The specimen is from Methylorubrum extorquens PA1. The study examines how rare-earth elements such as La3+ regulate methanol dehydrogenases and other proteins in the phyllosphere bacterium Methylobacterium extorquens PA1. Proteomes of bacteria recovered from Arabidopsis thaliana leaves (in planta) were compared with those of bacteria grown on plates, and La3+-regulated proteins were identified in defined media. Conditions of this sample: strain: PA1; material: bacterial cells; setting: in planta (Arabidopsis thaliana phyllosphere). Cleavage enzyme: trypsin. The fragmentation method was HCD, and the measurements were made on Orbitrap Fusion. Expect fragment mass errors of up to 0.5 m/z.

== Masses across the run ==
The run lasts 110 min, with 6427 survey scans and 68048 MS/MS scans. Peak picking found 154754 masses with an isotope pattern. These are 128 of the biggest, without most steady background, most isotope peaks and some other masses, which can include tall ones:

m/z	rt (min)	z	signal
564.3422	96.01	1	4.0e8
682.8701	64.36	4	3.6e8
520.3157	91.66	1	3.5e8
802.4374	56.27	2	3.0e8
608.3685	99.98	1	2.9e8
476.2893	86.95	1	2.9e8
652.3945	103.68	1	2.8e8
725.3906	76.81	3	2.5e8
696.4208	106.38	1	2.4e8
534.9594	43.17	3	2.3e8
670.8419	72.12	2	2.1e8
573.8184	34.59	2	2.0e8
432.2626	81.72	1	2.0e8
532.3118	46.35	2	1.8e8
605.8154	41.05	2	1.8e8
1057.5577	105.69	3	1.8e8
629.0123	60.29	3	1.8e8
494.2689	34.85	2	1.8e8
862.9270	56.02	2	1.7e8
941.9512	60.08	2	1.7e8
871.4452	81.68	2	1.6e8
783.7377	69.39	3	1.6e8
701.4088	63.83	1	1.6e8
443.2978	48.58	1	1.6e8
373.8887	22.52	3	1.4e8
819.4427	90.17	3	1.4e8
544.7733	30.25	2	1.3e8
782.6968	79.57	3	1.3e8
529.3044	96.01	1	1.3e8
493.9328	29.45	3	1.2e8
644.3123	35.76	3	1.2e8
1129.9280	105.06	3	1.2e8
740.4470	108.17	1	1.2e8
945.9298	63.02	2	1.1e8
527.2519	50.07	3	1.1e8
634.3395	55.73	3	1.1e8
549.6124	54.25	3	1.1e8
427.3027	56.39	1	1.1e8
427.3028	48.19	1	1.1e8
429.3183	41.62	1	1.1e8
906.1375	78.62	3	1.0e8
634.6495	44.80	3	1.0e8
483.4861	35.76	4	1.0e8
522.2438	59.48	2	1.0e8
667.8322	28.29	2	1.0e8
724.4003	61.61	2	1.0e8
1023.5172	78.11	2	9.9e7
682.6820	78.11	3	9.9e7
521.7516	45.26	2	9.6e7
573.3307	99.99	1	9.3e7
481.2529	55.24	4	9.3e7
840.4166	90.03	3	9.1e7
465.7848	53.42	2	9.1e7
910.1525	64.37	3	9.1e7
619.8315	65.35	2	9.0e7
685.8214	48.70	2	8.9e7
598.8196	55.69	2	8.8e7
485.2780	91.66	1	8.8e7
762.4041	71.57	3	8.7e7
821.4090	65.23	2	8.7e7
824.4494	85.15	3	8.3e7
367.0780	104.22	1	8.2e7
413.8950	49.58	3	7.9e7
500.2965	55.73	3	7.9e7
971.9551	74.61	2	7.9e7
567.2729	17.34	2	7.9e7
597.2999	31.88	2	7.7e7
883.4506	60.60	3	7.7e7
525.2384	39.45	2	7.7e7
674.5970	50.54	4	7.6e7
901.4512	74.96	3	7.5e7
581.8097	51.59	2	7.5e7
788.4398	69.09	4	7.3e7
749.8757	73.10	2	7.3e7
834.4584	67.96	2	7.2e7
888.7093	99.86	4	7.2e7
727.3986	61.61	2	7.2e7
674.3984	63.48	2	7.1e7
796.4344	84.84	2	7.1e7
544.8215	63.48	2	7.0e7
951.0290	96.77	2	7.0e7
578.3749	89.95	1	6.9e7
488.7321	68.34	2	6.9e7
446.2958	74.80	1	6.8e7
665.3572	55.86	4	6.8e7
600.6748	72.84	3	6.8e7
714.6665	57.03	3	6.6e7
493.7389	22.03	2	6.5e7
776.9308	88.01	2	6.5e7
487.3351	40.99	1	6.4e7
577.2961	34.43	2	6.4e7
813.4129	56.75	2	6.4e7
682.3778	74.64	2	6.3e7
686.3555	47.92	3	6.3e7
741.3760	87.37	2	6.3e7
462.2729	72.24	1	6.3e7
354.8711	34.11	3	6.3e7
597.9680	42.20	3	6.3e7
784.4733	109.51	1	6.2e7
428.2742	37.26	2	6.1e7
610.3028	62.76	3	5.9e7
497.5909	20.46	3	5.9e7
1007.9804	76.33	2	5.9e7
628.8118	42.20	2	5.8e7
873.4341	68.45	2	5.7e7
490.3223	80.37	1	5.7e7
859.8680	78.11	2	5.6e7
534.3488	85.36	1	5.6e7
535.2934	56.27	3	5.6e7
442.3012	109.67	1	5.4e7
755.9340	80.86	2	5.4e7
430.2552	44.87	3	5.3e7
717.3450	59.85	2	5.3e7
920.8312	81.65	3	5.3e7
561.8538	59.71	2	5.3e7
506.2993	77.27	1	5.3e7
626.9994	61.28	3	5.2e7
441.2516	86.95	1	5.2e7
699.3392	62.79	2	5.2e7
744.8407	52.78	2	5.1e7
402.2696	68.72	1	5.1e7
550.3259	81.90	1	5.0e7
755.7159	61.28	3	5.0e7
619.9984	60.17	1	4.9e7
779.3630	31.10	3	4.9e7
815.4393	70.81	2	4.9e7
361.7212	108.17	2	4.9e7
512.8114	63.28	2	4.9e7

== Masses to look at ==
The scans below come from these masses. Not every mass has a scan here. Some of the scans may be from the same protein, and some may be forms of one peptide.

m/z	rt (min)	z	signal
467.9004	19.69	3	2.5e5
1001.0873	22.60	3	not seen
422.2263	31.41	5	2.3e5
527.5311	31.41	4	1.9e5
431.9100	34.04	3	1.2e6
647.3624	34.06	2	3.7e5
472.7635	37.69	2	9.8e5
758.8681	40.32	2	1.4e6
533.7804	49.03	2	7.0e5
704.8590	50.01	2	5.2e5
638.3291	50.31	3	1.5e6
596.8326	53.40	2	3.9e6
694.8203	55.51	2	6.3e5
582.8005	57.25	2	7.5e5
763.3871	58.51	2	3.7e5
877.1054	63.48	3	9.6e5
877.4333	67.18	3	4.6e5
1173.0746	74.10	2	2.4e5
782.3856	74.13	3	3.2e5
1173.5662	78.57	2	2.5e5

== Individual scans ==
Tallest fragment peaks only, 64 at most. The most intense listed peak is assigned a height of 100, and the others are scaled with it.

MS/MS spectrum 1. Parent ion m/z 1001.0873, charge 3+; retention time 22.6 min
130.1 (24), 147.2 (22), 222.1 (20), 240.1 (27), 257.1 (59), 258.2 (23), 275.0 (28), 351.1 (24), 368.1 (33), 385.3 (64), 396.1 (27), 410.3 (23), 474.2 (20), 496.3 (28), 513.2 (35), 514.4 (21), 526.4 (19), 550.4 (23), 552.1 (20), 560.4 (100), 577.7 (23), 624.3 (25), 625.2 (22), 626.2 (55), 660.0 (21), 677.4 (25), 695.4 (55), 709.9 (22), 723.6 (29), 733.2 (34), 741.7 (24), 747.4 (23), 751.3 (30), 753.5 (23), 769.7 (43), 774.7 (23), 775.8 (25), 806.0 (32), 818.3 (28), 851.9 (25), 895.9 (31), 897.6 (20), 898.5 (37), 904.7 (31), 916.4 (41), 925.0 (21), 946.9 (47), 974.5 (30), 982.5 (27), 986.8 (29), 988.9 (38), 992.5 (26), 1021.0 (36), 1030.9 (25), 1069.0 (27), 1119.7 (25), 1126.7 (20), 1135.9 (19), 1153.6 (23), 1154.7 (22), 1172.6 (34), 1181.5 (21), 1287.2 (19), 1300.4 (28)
Explained peaks: no assignments
Rank 1: unidentified

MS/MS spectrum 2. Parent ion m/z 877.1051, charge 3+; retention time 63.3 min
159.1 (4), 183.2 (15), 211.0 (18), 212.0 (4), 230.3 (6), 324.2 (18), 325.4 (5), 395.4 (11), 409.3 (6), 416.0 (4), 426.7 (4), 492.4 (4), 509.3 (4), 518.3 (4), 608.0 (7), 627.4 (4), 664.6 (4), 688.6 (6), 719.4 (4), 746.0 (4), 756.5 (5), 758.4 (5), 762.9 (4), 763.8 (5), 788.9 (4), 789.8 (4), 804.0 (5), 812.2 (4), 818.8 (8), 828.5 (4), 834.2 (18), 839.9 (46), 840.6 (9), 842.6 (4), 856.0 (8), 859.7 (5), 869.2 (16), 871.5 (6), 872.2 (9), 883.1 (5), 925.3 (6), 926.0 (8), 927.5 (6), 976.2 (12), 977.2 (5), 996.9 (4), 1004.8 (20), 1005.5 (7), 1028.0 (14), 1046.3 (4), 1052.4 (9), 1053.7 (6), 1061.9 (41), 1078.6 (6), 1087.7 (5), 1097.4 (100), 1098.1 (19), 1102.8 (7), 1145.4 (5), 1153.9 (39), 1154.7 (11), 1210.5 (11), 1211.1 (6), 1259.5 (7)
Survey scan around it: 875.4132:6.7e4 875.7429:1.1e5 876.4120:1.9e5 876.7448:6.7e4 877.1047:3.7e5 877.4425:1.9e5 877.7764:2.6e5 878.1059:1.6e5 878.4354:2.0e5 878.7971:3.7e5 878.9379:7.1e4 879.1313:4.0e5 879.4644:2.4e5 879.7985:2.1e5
Explained peaks:
ion	m/z
a2	183.2
b2	211.0
y3²⁺	230.3
b3	324.2
b16²⁺	828.5
y23³⁺	839.9
y15²⁺	869.2
y17²⁺	976.2
y18²⁺	1004.8
y19-H2O²⁺	1052.4
y19²⁺	1061.9
y20²⁺	1097.4
y21²⁺	1153.9
y22²⁺	1210.5
Rank 1: IPLIANGTIDLEC[Carbamidomethyl]GSTTNNADRQR
Match probability: 90%
Source protein: Amino acid ABC transporter substrate-binding protein (BK022_20160, A0A1S1P2L0, Methylorubrum extorquens)

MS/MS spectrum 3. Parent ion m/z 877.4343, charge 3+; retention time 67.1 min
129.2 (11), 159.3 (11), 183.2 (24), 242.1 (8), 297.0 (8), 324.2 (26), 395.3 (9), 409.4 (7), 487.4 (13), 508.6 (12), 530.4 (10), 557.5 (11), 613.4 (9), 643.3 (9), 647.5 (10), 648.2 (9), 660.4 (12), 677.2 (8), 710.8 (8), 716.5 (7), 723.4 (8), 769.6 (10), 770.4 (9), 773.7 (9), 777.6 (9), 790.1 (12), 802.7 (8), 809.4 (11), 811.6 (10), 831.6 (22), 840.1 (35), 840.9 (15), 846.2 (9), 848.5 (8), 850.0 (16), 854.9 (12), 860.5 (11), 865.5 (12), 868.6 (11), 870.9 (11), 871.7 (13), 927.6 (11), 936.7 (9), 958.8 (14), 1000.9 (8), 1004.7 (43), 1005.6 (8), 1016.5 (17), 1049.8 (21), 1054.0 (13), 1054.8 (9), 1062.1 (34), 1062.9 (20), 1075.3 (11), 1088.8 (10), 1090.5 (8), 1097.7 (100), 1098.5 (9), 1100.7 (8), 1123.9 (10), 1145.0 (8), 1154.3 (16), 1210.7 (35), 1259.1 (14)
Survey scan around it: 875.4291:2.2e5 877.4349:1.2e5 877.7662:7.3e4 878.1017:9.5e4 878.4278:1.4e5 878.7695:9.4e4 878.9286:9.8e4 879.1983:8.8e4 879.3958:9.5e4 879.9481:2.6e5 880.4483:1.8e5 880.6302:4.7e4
Against scan 2, the neutral mass is about 0.99 Da heavier. Recurring here: that scan's b3, y18²⁺, y19²⁺, y20²⁺, y21²⁺, y22²⁺ and y23³⁺.
Explained peaks:
ion	m/z
a2	183.2
b3	324.2
a4	409.4
y14²⁺	811.6
y23³⁺	840.1
prec-H2O³⁺	871.7
b18-H2O²⁺	927.6
b18²⁺	936.7
y18²⁺	1004.7
y19²⁺	1062.1
y9	1075.3
y20²⁺	1097.7
y21²⁺	1154.3
y22²⁺	1210.7
y23²⁺	1259.1
Rank 1: IPLIAN[Deamidated]GTIDLEC[Carbamidomethyl]GSTTNNADRQR
Match probability: 85%
Source protein: Amino acid ABC transporter substrate-binding protein (BK022_20160, A0A1S1P2L0, Methylorubrum extorquens)

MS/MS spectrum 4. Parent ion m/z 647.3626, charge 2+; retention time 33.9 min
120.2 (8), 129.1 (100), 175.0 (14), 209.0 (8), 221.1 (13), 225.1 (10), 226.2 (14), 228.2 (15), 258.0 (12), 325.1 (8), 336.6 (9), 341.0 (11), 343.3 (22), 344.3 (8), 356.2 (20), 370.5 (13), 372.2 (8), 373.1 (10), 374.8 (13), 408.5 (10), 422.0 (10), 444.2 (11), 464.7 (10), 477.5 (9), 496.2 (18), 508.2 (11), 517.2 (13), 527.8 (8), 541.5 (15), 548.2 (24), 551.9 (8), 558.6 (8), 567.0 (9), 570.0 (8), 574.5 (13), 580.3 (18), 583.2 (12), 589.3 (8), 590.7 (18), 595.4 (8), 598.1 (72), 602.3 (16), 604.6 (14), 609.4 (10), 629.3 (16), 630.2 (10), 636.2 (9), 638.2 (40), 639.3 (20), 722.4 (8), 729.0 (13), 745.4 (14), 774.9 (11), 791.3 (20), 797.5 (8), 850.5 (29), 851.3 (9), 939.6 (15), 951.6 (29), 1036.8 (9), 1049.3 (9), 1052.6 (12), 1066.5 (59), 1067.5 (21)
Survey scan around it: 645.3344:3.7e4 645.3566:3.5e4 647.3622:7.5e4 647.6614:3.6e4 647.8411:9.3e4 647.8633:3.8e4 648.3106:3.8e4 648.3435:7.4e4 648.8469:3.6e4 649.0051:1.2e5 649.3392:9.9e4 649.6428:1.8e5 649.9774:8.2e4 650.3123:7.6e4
Explained peaks:
ion	m/z
y1	175.0
b2	228.2
b3-H2O	325.1
b3	343.3
b4	444.2
y4	508.2
y11²⁺	598.1
y5	609.4
prec-H2O²⁺	638.2
y6	722.4
y8	850.5
y8 iso1	851.3
b10-NH3	939.6
y9	951.6
y10	1066.5
y10 iso1	1067.5
Rank 1: VKDTGAITIGYR
Match probability: 99%
Source protein: Amino acid ABC transporter substrate-binding protein (BK022_20160, A0A1S1P2L0, Methylorubrum extorquens)

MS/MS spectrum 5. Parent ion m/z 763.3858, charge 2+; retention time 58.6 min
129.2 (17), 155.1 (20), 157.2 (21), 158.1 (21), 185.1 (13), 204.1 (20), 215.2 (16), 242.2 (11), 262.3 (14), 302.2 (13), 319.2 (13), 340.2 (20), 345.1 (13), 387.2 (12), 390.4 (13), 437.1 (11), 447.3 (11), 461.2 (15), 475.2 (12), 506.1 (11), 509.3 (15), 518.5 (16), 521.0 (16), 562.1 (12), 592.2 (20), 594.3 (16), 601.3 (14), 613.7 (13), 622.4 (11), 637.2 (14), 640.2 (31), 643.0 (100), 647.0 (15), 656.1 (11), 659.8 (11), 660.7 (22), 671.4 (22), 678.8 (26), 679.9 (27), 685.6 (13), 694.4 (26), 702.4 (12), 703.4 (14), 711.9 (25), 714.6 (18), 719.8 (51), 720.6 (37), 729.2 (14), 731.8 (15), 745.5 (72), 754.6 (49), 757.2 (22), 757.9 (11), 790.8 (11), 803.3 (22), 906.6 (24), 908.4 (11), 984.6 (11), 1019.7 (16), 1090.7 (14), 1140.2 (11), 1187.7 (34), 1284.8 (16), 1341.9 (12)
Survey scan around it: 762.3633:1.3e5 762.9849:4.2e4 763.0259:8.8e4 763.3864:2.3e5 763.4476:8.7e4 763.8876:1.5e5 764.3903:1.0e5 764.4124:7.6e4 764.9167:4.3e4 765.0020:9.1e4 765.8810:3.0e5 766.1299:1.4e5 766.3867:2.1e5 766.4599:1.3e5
Explained peaks:
ion	m/z
y1-H2O	129.2
a2	157.2
b2	185.1
y2	204.1
b3	242.2
y3-NH3	302.2
y3	319.2
y4	390.4
y5	461.2
y13²⁺	643.0
y8-H2O	702.4
y8-NH3	703.4
y15²⁺	719.8
prec-H2O²⁺	754.6
y9	906.6
y10	1019.7
y11	1090.7
y12	1187.7
y13	1284.8
y14	1341.9
Rank 1: SPGPPALWSATAADGK
Match probability: 99%
Source protein: Capsular biosynthesis protein (KEC54_14355, A0AAX3W8S1, Methylorubrum extorquens)

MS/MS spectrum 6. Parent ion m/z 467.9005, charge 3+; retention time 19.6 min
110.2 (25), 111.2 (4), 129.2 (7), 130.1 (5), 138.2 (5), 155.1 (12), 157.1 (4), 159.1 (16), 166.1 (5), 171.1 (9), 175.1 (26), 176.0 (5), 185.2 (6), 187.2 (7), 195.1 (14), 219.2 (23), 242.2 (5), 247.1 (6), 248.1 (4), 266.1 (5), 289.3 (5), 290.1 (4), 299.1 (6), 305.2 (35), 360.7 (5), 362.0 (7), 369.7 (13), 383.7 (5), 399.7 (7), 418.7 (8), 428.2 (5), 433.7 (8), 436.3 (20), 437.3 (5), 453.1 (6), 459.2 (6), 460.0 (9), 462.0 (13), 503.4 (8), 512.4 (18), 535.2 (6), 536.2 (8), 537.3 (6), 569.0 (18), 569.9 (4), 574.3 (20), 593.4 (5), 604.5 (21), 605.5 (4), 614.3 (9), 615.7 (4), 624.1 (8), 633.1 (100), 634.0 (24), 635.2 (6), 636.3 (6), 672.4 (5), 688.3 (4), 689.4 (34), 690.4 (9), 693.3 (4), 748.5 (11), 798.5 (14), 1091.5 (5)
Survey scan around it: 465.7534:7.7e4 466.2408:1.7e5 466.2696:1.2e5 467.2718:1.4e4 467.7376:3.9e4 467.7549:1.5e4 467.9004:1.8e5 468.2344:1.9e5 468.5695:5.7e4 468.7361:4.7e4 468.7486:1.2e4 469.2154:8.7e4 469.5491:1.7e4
Explained peaks:
ion	m/z
immonium H	110.2
y1-H2O	157.1
y1	175.1
b2	195.1
b3	266.1
y4²⁺	305.2
y5²⁺	369.7
y3-H2O	428.2
b5	436.3
b5 iso1	437.3
prec-H2O³⁺	462.0
y8²⁺	512.4
b6	535.2
y9²⁺	569.0
y10²⁺	604.5
b11²⁺	614.3
y11²⁺	633.1
Rank 1: HGALGVEEYRDR
Match probability: 99%
Source protein: Glutamate--tRNA ligase 1 (gltX1, A9W910, Methylorubrum extorquens)

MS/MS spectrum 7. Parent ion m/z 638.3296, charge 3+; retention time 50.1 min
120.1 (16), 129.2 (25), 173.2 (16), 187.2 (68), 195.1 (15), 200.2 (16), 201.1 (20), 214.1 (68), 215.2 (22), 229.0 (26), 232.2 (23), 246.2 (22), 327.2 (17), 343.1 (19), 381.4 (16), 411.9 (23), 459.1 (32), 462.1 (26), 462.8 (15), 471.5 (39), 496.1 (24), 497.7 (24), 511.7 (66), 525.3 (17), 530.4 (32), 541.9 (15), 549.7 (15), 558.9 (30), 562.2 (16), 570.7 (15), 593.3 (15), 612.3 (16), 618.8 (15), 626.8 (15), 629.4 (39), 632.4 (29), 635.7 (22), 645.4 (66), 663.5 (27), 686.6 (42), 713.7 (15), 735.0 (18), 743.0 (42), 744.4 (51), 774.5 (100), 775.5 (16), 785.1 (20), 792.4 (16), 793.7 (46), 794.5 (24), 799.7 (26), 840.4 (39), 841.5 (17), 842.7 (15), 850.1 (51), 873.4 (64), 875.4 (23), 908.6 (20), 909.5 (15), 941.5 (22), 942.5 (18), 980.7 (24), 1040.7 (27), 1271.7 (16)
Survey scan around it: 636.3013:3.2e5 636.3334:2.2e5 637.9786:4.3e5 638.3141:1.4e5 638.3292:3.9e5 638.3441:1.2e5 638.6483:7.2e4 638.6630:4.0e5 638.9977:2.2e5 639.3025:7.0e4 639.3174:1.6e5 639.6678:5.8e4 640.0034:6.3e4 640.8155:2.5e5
Explained peaks:
ion	m/z
y2-H2O	214.1
y2	232.2
y3-NH3	343.1
y4	459.1
b9²⁺	471.5
b5	525.3
y5	530.4
b11²⁺	570.7
prec-H2O³⁺	632.4
y6	645.4
y7	774.5
y7 iso1	775.5
b8	840.4
y8	873.4
b9	941.5
b10	1040.7
Rank 1: LRAPSEGETVVEDAVQGR
Match probability: 99%
Source protein: Glutamate--tRNA ligase 1 (gltX1, A9W910, Methylorubrum extorquens)

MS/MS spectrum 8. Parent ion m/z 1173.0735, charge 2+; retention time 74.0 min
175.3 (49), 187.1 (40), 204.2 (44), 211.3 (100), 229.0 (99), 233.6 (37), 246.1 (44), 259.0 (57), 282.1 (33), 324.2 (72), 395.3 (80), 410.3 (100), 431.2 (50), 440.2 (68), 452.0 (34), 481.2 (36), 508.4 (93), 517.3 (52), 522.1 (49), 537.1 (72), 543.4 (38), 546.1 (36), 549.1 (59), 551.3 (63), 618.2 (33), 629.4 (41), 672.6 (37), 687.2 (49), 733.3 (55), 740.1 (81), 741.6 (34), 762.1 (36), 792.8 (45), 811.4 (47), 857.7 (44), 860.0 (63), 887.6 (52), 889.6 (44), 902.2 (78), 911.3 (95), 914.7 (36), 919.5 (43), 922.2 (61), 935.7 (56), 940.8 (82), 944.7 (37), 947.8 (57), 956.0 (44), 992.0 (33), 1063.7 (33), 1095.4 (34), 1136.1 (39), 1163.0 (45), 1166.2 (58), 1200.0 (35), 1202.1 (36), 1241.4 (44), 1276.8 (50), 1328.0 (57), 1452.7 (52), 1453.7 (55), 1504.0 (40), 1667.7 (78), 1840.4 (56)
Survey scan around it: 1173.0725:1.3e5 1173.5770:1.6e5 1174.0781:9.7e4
Compared with scan 2, this peptide measures about 284.16 Da lighter. The peaks in common include that scan's b2 and b3. Moved by the same mass, divided by the ion's charge: that scan's y19²⁺ to 919.5 (y17²⁺ here).
Explained peaks:
ion	m/z
y1	175.3
b2	211.3
b3	324.2
b5	508.4
y17²⁺	919.5
y9	935.7
y10	1095.4
y13	1452.7
y13 iso1	1453.7
Rank 1: IPLIANGTIDLEC[Carbamidomethyl]GSTTNNADR
Match probability: 90%
Source protein: Amino acid ABC transporter substrate-binding protein (BK022_20160, A0A1S1P2L0, Methylorubrum extorquens)

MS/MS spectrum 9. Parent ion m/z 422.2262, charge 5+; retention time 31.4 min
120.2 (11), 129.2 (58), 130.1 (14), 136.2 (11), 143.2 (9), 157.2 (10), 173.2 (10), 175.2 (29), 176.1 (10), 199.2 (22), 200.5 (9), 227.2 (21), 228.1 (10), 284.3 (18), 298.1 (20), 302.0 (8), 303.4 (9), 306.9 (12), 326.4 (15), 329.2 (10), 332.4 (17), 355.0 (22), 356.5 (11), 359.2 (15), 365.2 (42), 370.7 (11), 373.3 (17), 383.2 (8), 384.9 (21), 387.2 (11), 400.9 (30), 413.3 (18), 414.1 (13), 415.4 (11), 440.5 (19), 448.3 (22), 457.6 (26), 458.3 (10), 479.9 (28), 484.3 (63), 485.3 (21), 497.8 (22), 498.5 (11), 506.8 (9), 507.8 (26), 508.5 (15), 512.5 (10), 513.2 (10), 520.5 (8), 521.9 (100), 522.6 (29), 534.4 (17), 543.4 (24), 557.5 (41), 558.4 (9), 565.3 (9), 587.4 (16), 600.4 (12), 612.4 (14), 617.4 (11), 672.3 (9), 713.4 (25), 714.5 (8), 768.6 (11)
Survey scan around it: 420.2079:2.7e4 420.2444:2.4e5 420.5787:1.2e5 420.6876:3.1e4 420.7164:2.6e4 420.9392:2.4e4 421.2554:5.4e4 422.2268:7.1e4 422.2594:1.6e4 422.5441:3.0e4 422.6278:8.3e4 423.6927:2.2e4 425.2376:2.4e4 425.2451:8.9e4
Explained peaks:
ion	m/z
y1	175.2
b5²⁺	365.2
y3	387.2
b3	458.3
y4	484.3
y4 iso1	485.3
y9²⁺	497.8
b8²⁺	521.9
b9²⁺	557.5
y5	612.4
y7	768.6
Rank 1: WRDRDPSEAPEGVKPVIR
Match probability: 99%
Source protein: Glutamate--tRNA ligase 1 (gltX1, A9W910, Methylorubrum extorquens)

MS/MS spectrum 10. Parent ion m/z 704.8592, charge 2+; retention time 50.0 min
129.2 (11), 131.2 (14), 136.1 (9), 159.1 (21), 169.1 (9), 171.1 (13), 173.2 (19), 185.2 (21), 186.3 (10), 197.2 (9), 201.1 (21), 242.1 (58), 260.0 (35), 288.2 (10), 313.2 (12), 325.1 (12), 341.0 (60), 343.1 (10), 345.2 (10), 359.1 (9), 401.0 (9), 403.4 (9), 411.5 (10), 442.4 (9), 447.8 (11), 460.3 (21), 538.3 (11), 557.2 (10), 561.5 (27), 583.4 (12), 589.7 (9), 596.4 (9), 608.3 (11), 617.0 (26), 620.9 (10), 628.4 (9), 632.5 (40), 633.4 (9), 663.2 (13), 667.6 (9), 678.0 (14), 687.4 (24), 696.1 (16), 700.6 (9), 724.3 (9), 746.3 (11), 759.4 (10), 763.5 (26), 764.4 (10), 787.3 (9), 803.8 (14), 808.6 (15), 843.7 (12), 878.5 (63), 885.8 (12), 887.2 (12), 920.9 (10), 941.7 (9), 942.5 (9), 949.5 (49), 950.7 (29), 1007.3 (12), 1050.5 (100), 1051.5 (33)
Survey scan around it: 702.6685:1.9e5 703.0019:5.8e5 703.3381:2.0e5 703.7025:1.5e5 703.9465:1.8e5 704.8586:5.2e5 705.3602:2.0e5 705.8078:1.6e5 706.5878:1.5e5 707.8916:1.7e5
Explained peaks:
ion	m/z
a2	131.2
b2	159.1
b3-H2O	242.1
b3	260.0
y2	288.2
b4 or y3	359.1
b5 or y4	460.3
y5	561.5
b7-H2O	628.4
y6	632.5
y6 iso1	633.4
prec-H2O²⁺	696.1
b8-H2O	759.4
y7	763.5
y7 iso1	764.4
y8	878.5
y9	949.5
y9 iso1	950.7
y10	1050.5
y10 iso1	1051.5
Rank 1: SATVTADMATTALR
Match probability: 99%
Source protein: Crp/Fnr family transcriptional regulator (BK022_05100, A0A1S1P8M8, Methylorubrum extorquens)

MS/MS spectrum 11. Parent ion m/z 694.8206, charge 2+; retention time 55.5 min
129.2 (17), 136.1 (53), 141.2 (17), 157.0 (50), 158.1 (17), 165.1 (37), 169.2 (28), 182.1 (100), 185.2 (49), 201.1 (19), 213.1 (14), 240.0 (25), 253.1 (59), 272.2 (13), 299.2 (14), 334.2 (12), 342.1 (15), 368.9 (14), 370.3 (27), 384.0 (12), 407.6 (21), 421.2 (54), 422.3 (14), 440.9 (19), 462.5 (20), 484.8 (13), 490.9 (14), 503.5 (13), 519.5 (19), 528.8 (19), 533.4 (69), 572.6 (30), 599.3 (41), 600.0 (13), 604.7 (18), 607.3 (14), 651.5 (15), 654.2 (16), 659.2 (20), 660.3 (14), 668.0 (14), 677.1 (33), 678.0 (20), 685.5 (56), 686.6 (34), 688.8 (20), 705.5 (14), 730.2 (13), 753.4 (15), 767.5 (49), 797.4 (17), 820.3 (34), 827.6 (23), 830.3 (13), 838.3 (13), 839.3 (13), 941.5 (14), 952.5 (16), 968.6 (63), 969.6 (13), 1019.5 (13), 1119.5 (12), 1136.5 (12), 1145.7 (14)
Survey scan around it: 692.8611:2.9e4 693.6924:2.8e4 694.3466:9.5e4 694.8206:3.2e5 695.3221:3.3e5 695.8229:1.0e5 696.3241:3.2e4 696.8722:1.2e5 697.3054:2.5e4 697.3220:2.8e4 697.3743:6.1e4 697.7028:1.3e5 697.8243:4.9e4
Explained peaks:
ion	m/z
immonium Y	136.1
a2	157.0
y1	182.1
b2	185.2
y2	253.1
b4	370.3
y4	421.2
y4 iso1	422.3
prec-H2O²⁺	685.5
b10	968.6
b10 iso1	969.6
y10	1019.5
b12-NH3	1119.5
b12	1136.5
Rank 1: ALANPSDSPDPAAY
Match probability: 90%
Source protein: Amino acid ABC transporter substrate-binding protein (BK022_20160, A0A1S1P2L0, Methylorubrum extorquens)

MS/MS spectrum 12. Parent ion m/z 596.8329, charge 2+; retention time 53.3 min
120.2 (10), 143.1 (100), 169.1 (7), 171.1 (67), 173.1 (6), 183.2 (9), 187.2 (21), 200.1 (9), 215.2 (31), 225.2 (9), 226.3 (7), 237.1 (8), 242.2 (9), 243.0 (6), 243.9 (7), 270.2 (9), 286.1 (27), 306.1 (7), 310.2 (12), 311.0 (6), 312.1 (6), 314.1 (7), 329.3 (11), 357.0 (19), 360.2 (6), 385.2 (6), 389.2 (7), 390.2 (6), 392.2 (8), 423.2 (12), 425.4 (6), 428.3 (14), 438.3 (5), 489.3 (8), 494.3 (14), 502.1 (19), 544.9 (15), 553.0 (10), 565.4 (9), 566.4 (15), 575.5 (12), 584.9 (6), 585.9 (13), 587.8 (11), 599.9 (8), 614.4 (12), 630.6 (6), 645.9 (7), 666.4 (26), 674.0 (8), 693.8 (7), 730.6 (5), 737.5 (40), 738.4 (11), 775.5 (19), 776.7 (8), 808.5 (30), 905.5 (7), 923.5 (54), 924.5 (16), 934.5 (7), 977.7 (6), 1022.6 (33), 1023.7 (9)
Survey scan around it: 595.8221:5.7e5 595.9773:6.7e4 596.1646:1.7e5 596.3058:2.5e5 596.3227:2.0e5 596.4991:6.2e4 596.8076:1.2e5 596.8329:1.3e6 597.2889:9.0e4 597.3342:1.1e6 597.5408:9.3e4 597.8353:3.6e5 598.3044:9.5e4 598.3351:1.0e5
Explained peaks:
ion	m/z
a2	143.1
b2	171.1
a3	242.2
b3	270.2
y2	310.2
y7-H2O²⁺	360.2
b4	385.2
y3	423.2
a5	428.3
b5-H2O	438.3
y4	494.3
y5	565.4
prec-H2O²⁺	587.8
y6	666.4
y7	737.5
y7 iso1	738.4
y8	808.5
y9-H2O	905.5
y9	923.5
y9 iso1	924.5
y10	1022.6
y10 iso1	1023.7
Rank 1: AVVDAATAALYK
Match probability: 99%
Source protein: Amino acid ABC transporter substrate-binding protein (BK022_20160, A0A1S1P2L0, Methylorubrum extorquens)

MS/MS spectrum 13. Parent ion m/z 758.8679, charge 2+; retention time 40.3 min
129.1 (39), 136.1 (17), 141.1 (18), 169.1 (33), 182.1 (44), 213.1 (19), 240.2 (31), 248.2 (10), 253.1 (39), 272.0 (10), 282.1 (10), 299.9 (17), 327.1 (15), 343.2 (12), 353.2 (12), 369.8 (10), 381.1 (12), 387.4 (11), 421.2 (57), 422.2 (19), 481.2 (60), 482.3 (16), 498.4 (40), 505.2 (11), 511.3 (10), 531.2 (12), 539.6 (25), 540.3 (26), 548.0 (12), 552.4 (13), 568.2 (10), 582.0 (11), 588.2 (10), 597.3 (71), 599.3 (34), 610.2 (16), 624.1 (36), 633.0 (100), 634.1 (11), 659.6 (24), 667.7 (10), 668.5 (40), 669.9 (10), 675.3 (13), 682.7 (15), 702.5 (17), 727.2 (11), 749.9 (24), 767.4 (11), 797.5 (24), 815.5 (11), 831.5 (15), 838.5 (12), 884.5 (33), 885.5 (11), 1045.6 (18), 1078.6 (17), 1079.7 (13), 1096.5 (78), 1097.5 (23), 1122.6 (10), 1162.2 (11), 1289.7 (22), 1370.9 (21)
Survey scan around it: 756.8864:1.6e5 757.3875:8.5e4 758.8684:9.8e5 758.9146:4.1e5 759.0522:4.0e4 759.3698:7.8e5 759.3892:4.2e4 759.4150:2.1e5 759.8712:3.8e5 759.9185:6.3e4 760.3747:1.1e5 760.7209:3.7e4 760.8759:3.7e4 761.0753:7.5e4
Compared with scan 11, this peptide measures about 128.09 Da heavier. The peaks in common include scan 11's y1, y2 and y4. Moved by the same mass: that scan's b4 to 498.4 (b5 here), b10 to 1096.5 (b11 here).
Explained peaks:
ion	m/z
immonium Y	136.1
y1	182.1
y2	253.1
y4	421.2
y4 iso1	422.2
b5-NH3	481.2
b5-NH3 iso1	482.3
b5	498.4
b12²⁺	597.3
b13²⁺	633.0
b14²⁺	668.5
prec-H2O²⁺	749.9
b8	797.5
b9	884.5
b9 iso1	885.5
b11-H2O	1078.6
b11-H2O iso1	1079.7
b11	1096.5
b11 iso1	1097.5
Rank 1: KALANPSDSPDPAAY
Match probability: 99%
Source protein: Amino acid ABC transporter substrate-binding protein (BK022_20160, A0A1S1P2L0, Methylorubrum extorquens)

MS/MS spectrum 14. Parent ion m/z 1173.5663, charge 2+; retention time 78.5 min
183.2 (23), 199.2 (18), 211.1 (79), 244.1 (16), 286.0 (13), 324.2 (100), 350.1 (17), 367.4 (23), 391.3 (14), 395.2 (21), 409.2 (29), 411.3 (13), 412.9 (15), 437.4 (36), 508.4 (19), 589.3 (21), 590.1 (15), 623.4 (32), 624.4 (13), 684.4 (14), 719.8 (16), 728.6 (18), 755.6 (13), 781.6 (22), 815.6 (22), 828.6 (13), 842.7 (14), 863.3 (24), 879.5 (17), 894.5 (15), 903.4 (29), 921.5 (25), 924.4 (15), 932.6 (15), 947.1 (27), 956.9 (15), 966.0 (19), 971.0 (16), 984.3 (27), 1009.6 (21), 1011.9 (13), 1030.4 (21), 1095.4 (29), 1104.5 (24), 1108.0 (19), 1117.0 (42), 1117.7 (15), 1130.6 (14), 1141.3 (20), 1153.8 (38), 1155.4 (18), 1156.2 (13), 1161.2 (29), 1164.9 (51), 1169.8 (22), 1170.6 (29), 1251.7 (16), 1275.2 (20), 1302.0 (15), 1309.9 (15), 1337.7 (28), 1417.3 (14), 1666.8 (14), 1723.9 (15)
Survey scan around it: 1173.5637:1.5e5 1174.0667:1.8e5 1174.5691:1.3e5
Against scan 8, the neutral mass is about 0.99 Da heavier. Shared peaks include scan 8's b2, b3, b5 and y10.
Explained peaks:
ion	m/z
a2	183.2
b2	211.1
b3	324.2
b4	437.4
b5	508.4
y5	589.3
b6	623.4
b6 iso1	624.4
b8	781.6
b9	894.5
b10	1009.6
y10	1095.4
y21²⁺	1117.0
prec-H2O²⁺	1164.9
b12	1251.7
y12	1337.7
y15	1666.8
y16	1723.9
Rank 1: IPLIAN[Deamidated]GTIDLEC[Carbamidomethyl]GSTTNNADR
Match probability: 98%
Source protein: Amino acid ABC transporter substrate-binding protein (BK022_20160, A0A1S1P2L0, Methylorubrum extorquens)

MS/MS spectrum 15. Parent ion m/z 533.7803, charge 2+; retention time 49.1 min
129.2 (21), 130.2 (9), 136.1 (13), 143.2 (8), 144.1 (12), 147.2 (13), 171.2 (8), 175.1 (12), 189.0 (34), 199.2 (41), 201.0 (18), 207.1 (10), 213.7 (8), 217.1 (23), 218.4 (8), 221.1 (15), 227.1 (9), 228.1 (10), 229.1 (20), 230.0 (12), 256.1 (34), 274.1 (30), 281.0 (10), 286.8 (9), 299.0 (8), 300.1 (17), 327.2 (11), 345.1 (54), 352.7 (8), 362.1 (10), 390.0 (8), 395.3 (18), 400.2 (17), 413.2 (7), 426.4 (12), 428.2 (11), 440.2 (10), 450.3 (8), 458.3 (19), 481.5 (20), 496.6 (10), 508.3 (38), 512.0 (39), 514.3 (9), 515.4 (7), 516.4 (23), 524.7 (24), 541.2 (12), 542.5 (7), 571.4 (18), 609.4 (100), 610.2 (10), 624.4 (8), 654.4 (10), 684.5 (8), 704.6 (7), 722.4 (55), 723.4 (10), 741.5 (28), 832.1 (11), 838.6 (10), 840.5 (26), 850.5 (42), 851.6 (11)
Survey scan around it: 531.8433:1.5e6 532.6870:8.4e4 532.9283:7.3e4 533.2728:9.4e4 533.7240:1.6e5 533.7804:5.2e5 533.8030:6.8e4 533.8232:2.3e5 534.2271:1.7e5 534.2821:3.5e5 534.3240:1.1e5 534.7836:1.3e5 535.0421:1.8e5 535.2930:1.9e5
Against scan 4, this peptide measures about 227.16 Da lighter. Shared peaks include scan 4's y1, y4, y5, y6 and y8. Shifted by that mass: scan 4's b4 to 217.1 (b2 here).
Explained peaks:
ion	m/z
immonium Y	136.1
y1	175.1
a2	189.0
b2	217.1
b3-H2O	256.1
b3	274.1
b4-H2O	327.2
b4	345.1
y6-H2O²⁺	352.7
y3	395.3
b5-H2O	440.2
b5	458.3
y4	508.3
prec-H2O²⁺	524.7
b6-H2O	541.2
y5	609.4
y5 iso1	610.2
b7-H2O	654.4
y6	722.4
y6 iso1	723.4
y8	850.5
y8 iso1	851.6
Rank 1: DTGAITIGYR
Match probability: 99%
Source protein: Amino acid ABC transporter substrate-binding protein (BK022_20160, A0A1S1P2L0, Methylorubrum extorquens)

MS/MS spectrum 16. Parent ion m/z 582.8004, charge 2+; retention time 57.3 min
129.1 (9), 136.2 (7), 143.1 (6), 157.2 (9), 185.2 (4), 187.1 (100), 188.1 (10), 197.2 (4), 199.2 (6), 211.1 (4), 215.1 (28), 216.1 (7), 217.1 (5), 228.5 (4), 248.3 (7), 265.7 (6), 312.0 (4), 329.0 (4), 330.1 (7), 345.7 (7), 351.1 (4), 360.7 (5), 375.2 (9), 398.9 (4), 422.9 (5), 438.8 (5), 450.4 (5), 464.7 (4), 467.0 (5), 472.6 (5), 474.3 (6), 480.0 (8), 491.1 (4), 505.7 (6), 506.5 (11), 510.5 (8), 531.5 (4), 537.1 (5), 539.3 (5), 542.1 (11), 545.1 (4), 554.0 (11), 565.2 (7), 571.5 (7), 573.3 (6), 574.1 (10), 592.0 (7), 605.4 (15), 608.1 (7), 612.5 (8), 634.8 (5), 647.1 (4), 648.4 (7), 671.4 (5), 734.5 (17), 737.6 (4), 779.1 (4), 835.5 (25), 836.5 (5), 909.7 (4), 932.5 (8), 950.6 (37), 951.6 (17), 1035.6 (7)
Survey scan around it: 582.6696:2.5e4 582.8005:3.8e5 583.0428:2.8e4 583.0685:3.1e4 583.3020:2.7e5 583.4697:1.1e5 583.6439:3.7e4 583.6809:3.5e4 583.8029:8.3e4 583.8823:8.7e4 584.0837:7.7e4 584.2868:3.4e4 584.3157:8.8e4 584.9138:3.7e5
Explained peaks:
ion	m/z
y1-H2O	157.2
a2	187.1
b2-H2O	197.2
b2	215.1
y3	375.2
y4	506.5
prec-H2O²⁺	574.1
y5	605.4
y6	734.5
y7	835.5
y7 iso1	836.5
y8-H2O	932.5
y8	950.6
y8 iso1	951.6
Rank 1: TLDTEVMSLR
Match probability: 99%
Source protein: Crp/Fnr family transcriptional regulator (BK022_05100, A0A1S1P8M8, Methylorubrum extorquens)

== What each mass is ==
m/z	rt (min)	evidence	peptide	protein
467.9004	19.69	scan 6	HGALGVEEYRDR	gltX1
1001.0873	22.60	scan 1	unlabelled	-
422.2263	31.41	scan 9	WRDRDPSEAPEGVKPVIR	gltX1
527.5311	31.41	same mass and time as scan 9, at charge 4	WRDRDPSEAPEGVKPVIR	gltX1
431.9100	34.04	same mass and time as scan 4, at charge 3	VKDTGAITIGYR	Amino acid ABC transporter substrate-binding protein (A0A1S1P2L0)
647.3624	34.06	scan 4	VKDTGAITIGYR	Amino acid ABC transporter substrate-binding protein (A0A1S1P2L0)
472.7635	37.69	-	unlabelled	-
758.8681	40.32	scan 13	KALANPSDSPDPAAY	Amino acid ABC transporter substrate-binding protein (A0A1S1P2L0)
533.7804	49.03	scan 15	DTGAITIGYR	Amino acid ABC transporter substrate-binding protein (A0A1S1P2L0)
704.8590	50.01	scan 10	SATVTADMATTALR	Crp/Fnr family transcriptional regulator (A0A1S1P8M8)
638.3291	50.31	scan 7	LRAPSEGETVVEDAVQGR	gltX1
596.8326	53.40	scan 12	AVVDAATAALYK	Amino acid ABC transporter substrate-binding protein (A0A1S1P2L0)
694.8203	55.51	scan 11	ALANPSDSPDPAAY	Amino acid ABC transporter substrate-binding protein (A0A1S1P2L0)
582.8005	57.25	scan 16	TLDTEVMSLR	Crp/Fnr family transcriptional regulator (A0A1S1P8M8)
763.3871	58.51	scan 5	SPGPPALWSATAADGK	Capsular biosynthesis protein (A0AAX3W8S1)
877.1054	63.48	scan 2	IPLIANGTIDLEC[Carbamidomethyl]GSTTNNADRQR	Amino acid ABC transporter substrate-binding protein (A0A1S1P2L0)
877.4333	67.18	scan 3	IPLIAN[Deamidated]GTIDLEC[Carbamidomethyl]GSTTNNADRQR	Amino acid ABC transporter substrate-binding protein (A0A1S1P2L0)
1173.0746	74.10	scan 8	IPLIANGTIDLEC[Carbamidomethyl]GSTTNNADR	Amino acid ABC transporter substrate-binding protein (A0A1S1P2L0)
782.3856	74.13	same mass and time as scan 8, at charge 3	IPLIANGTIDLEC[Carbamidomethyl]GSTTNNADR	Amino acid ABC transporter substrate-binding protein (A0A1S1P2L0)
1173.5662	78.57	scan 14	IPLIAN[Deamidated]GTIDLEC[Carbamidomethyl]GSTTNNADR	Amino acid ABC transporter substrate-binding protein (A0A1S1P2L0)

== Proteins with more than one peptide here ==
- Scans 2, 3, 4, 8, 11, 12, 13, 14 and 15: 7 peptides of Amino acid ABC transporter substrate-binding protein (BK022_20160, A0A1S1P2L0, Methylorubrum extorquens). These scans cover residues 33-44, 96-119, 245-256 and 289-303 of its 303 residues.
- Scans 6, 7 and 9: 3 peptides of Glutamate--tRNA ligase 1 (gltX1, A9W910, Methylorubrum extorquens). These scans cover residues 127-162 and 245-256 of its 474 residues.
- Scans 10 and 16: 2 peptides of Crp/Fnr family transcriptional regulator (BK022_05100, A0A1S1P8M8, Methylorubrum extorquens). These scans cover residues 2-11 and 94-107 of its 149 residues.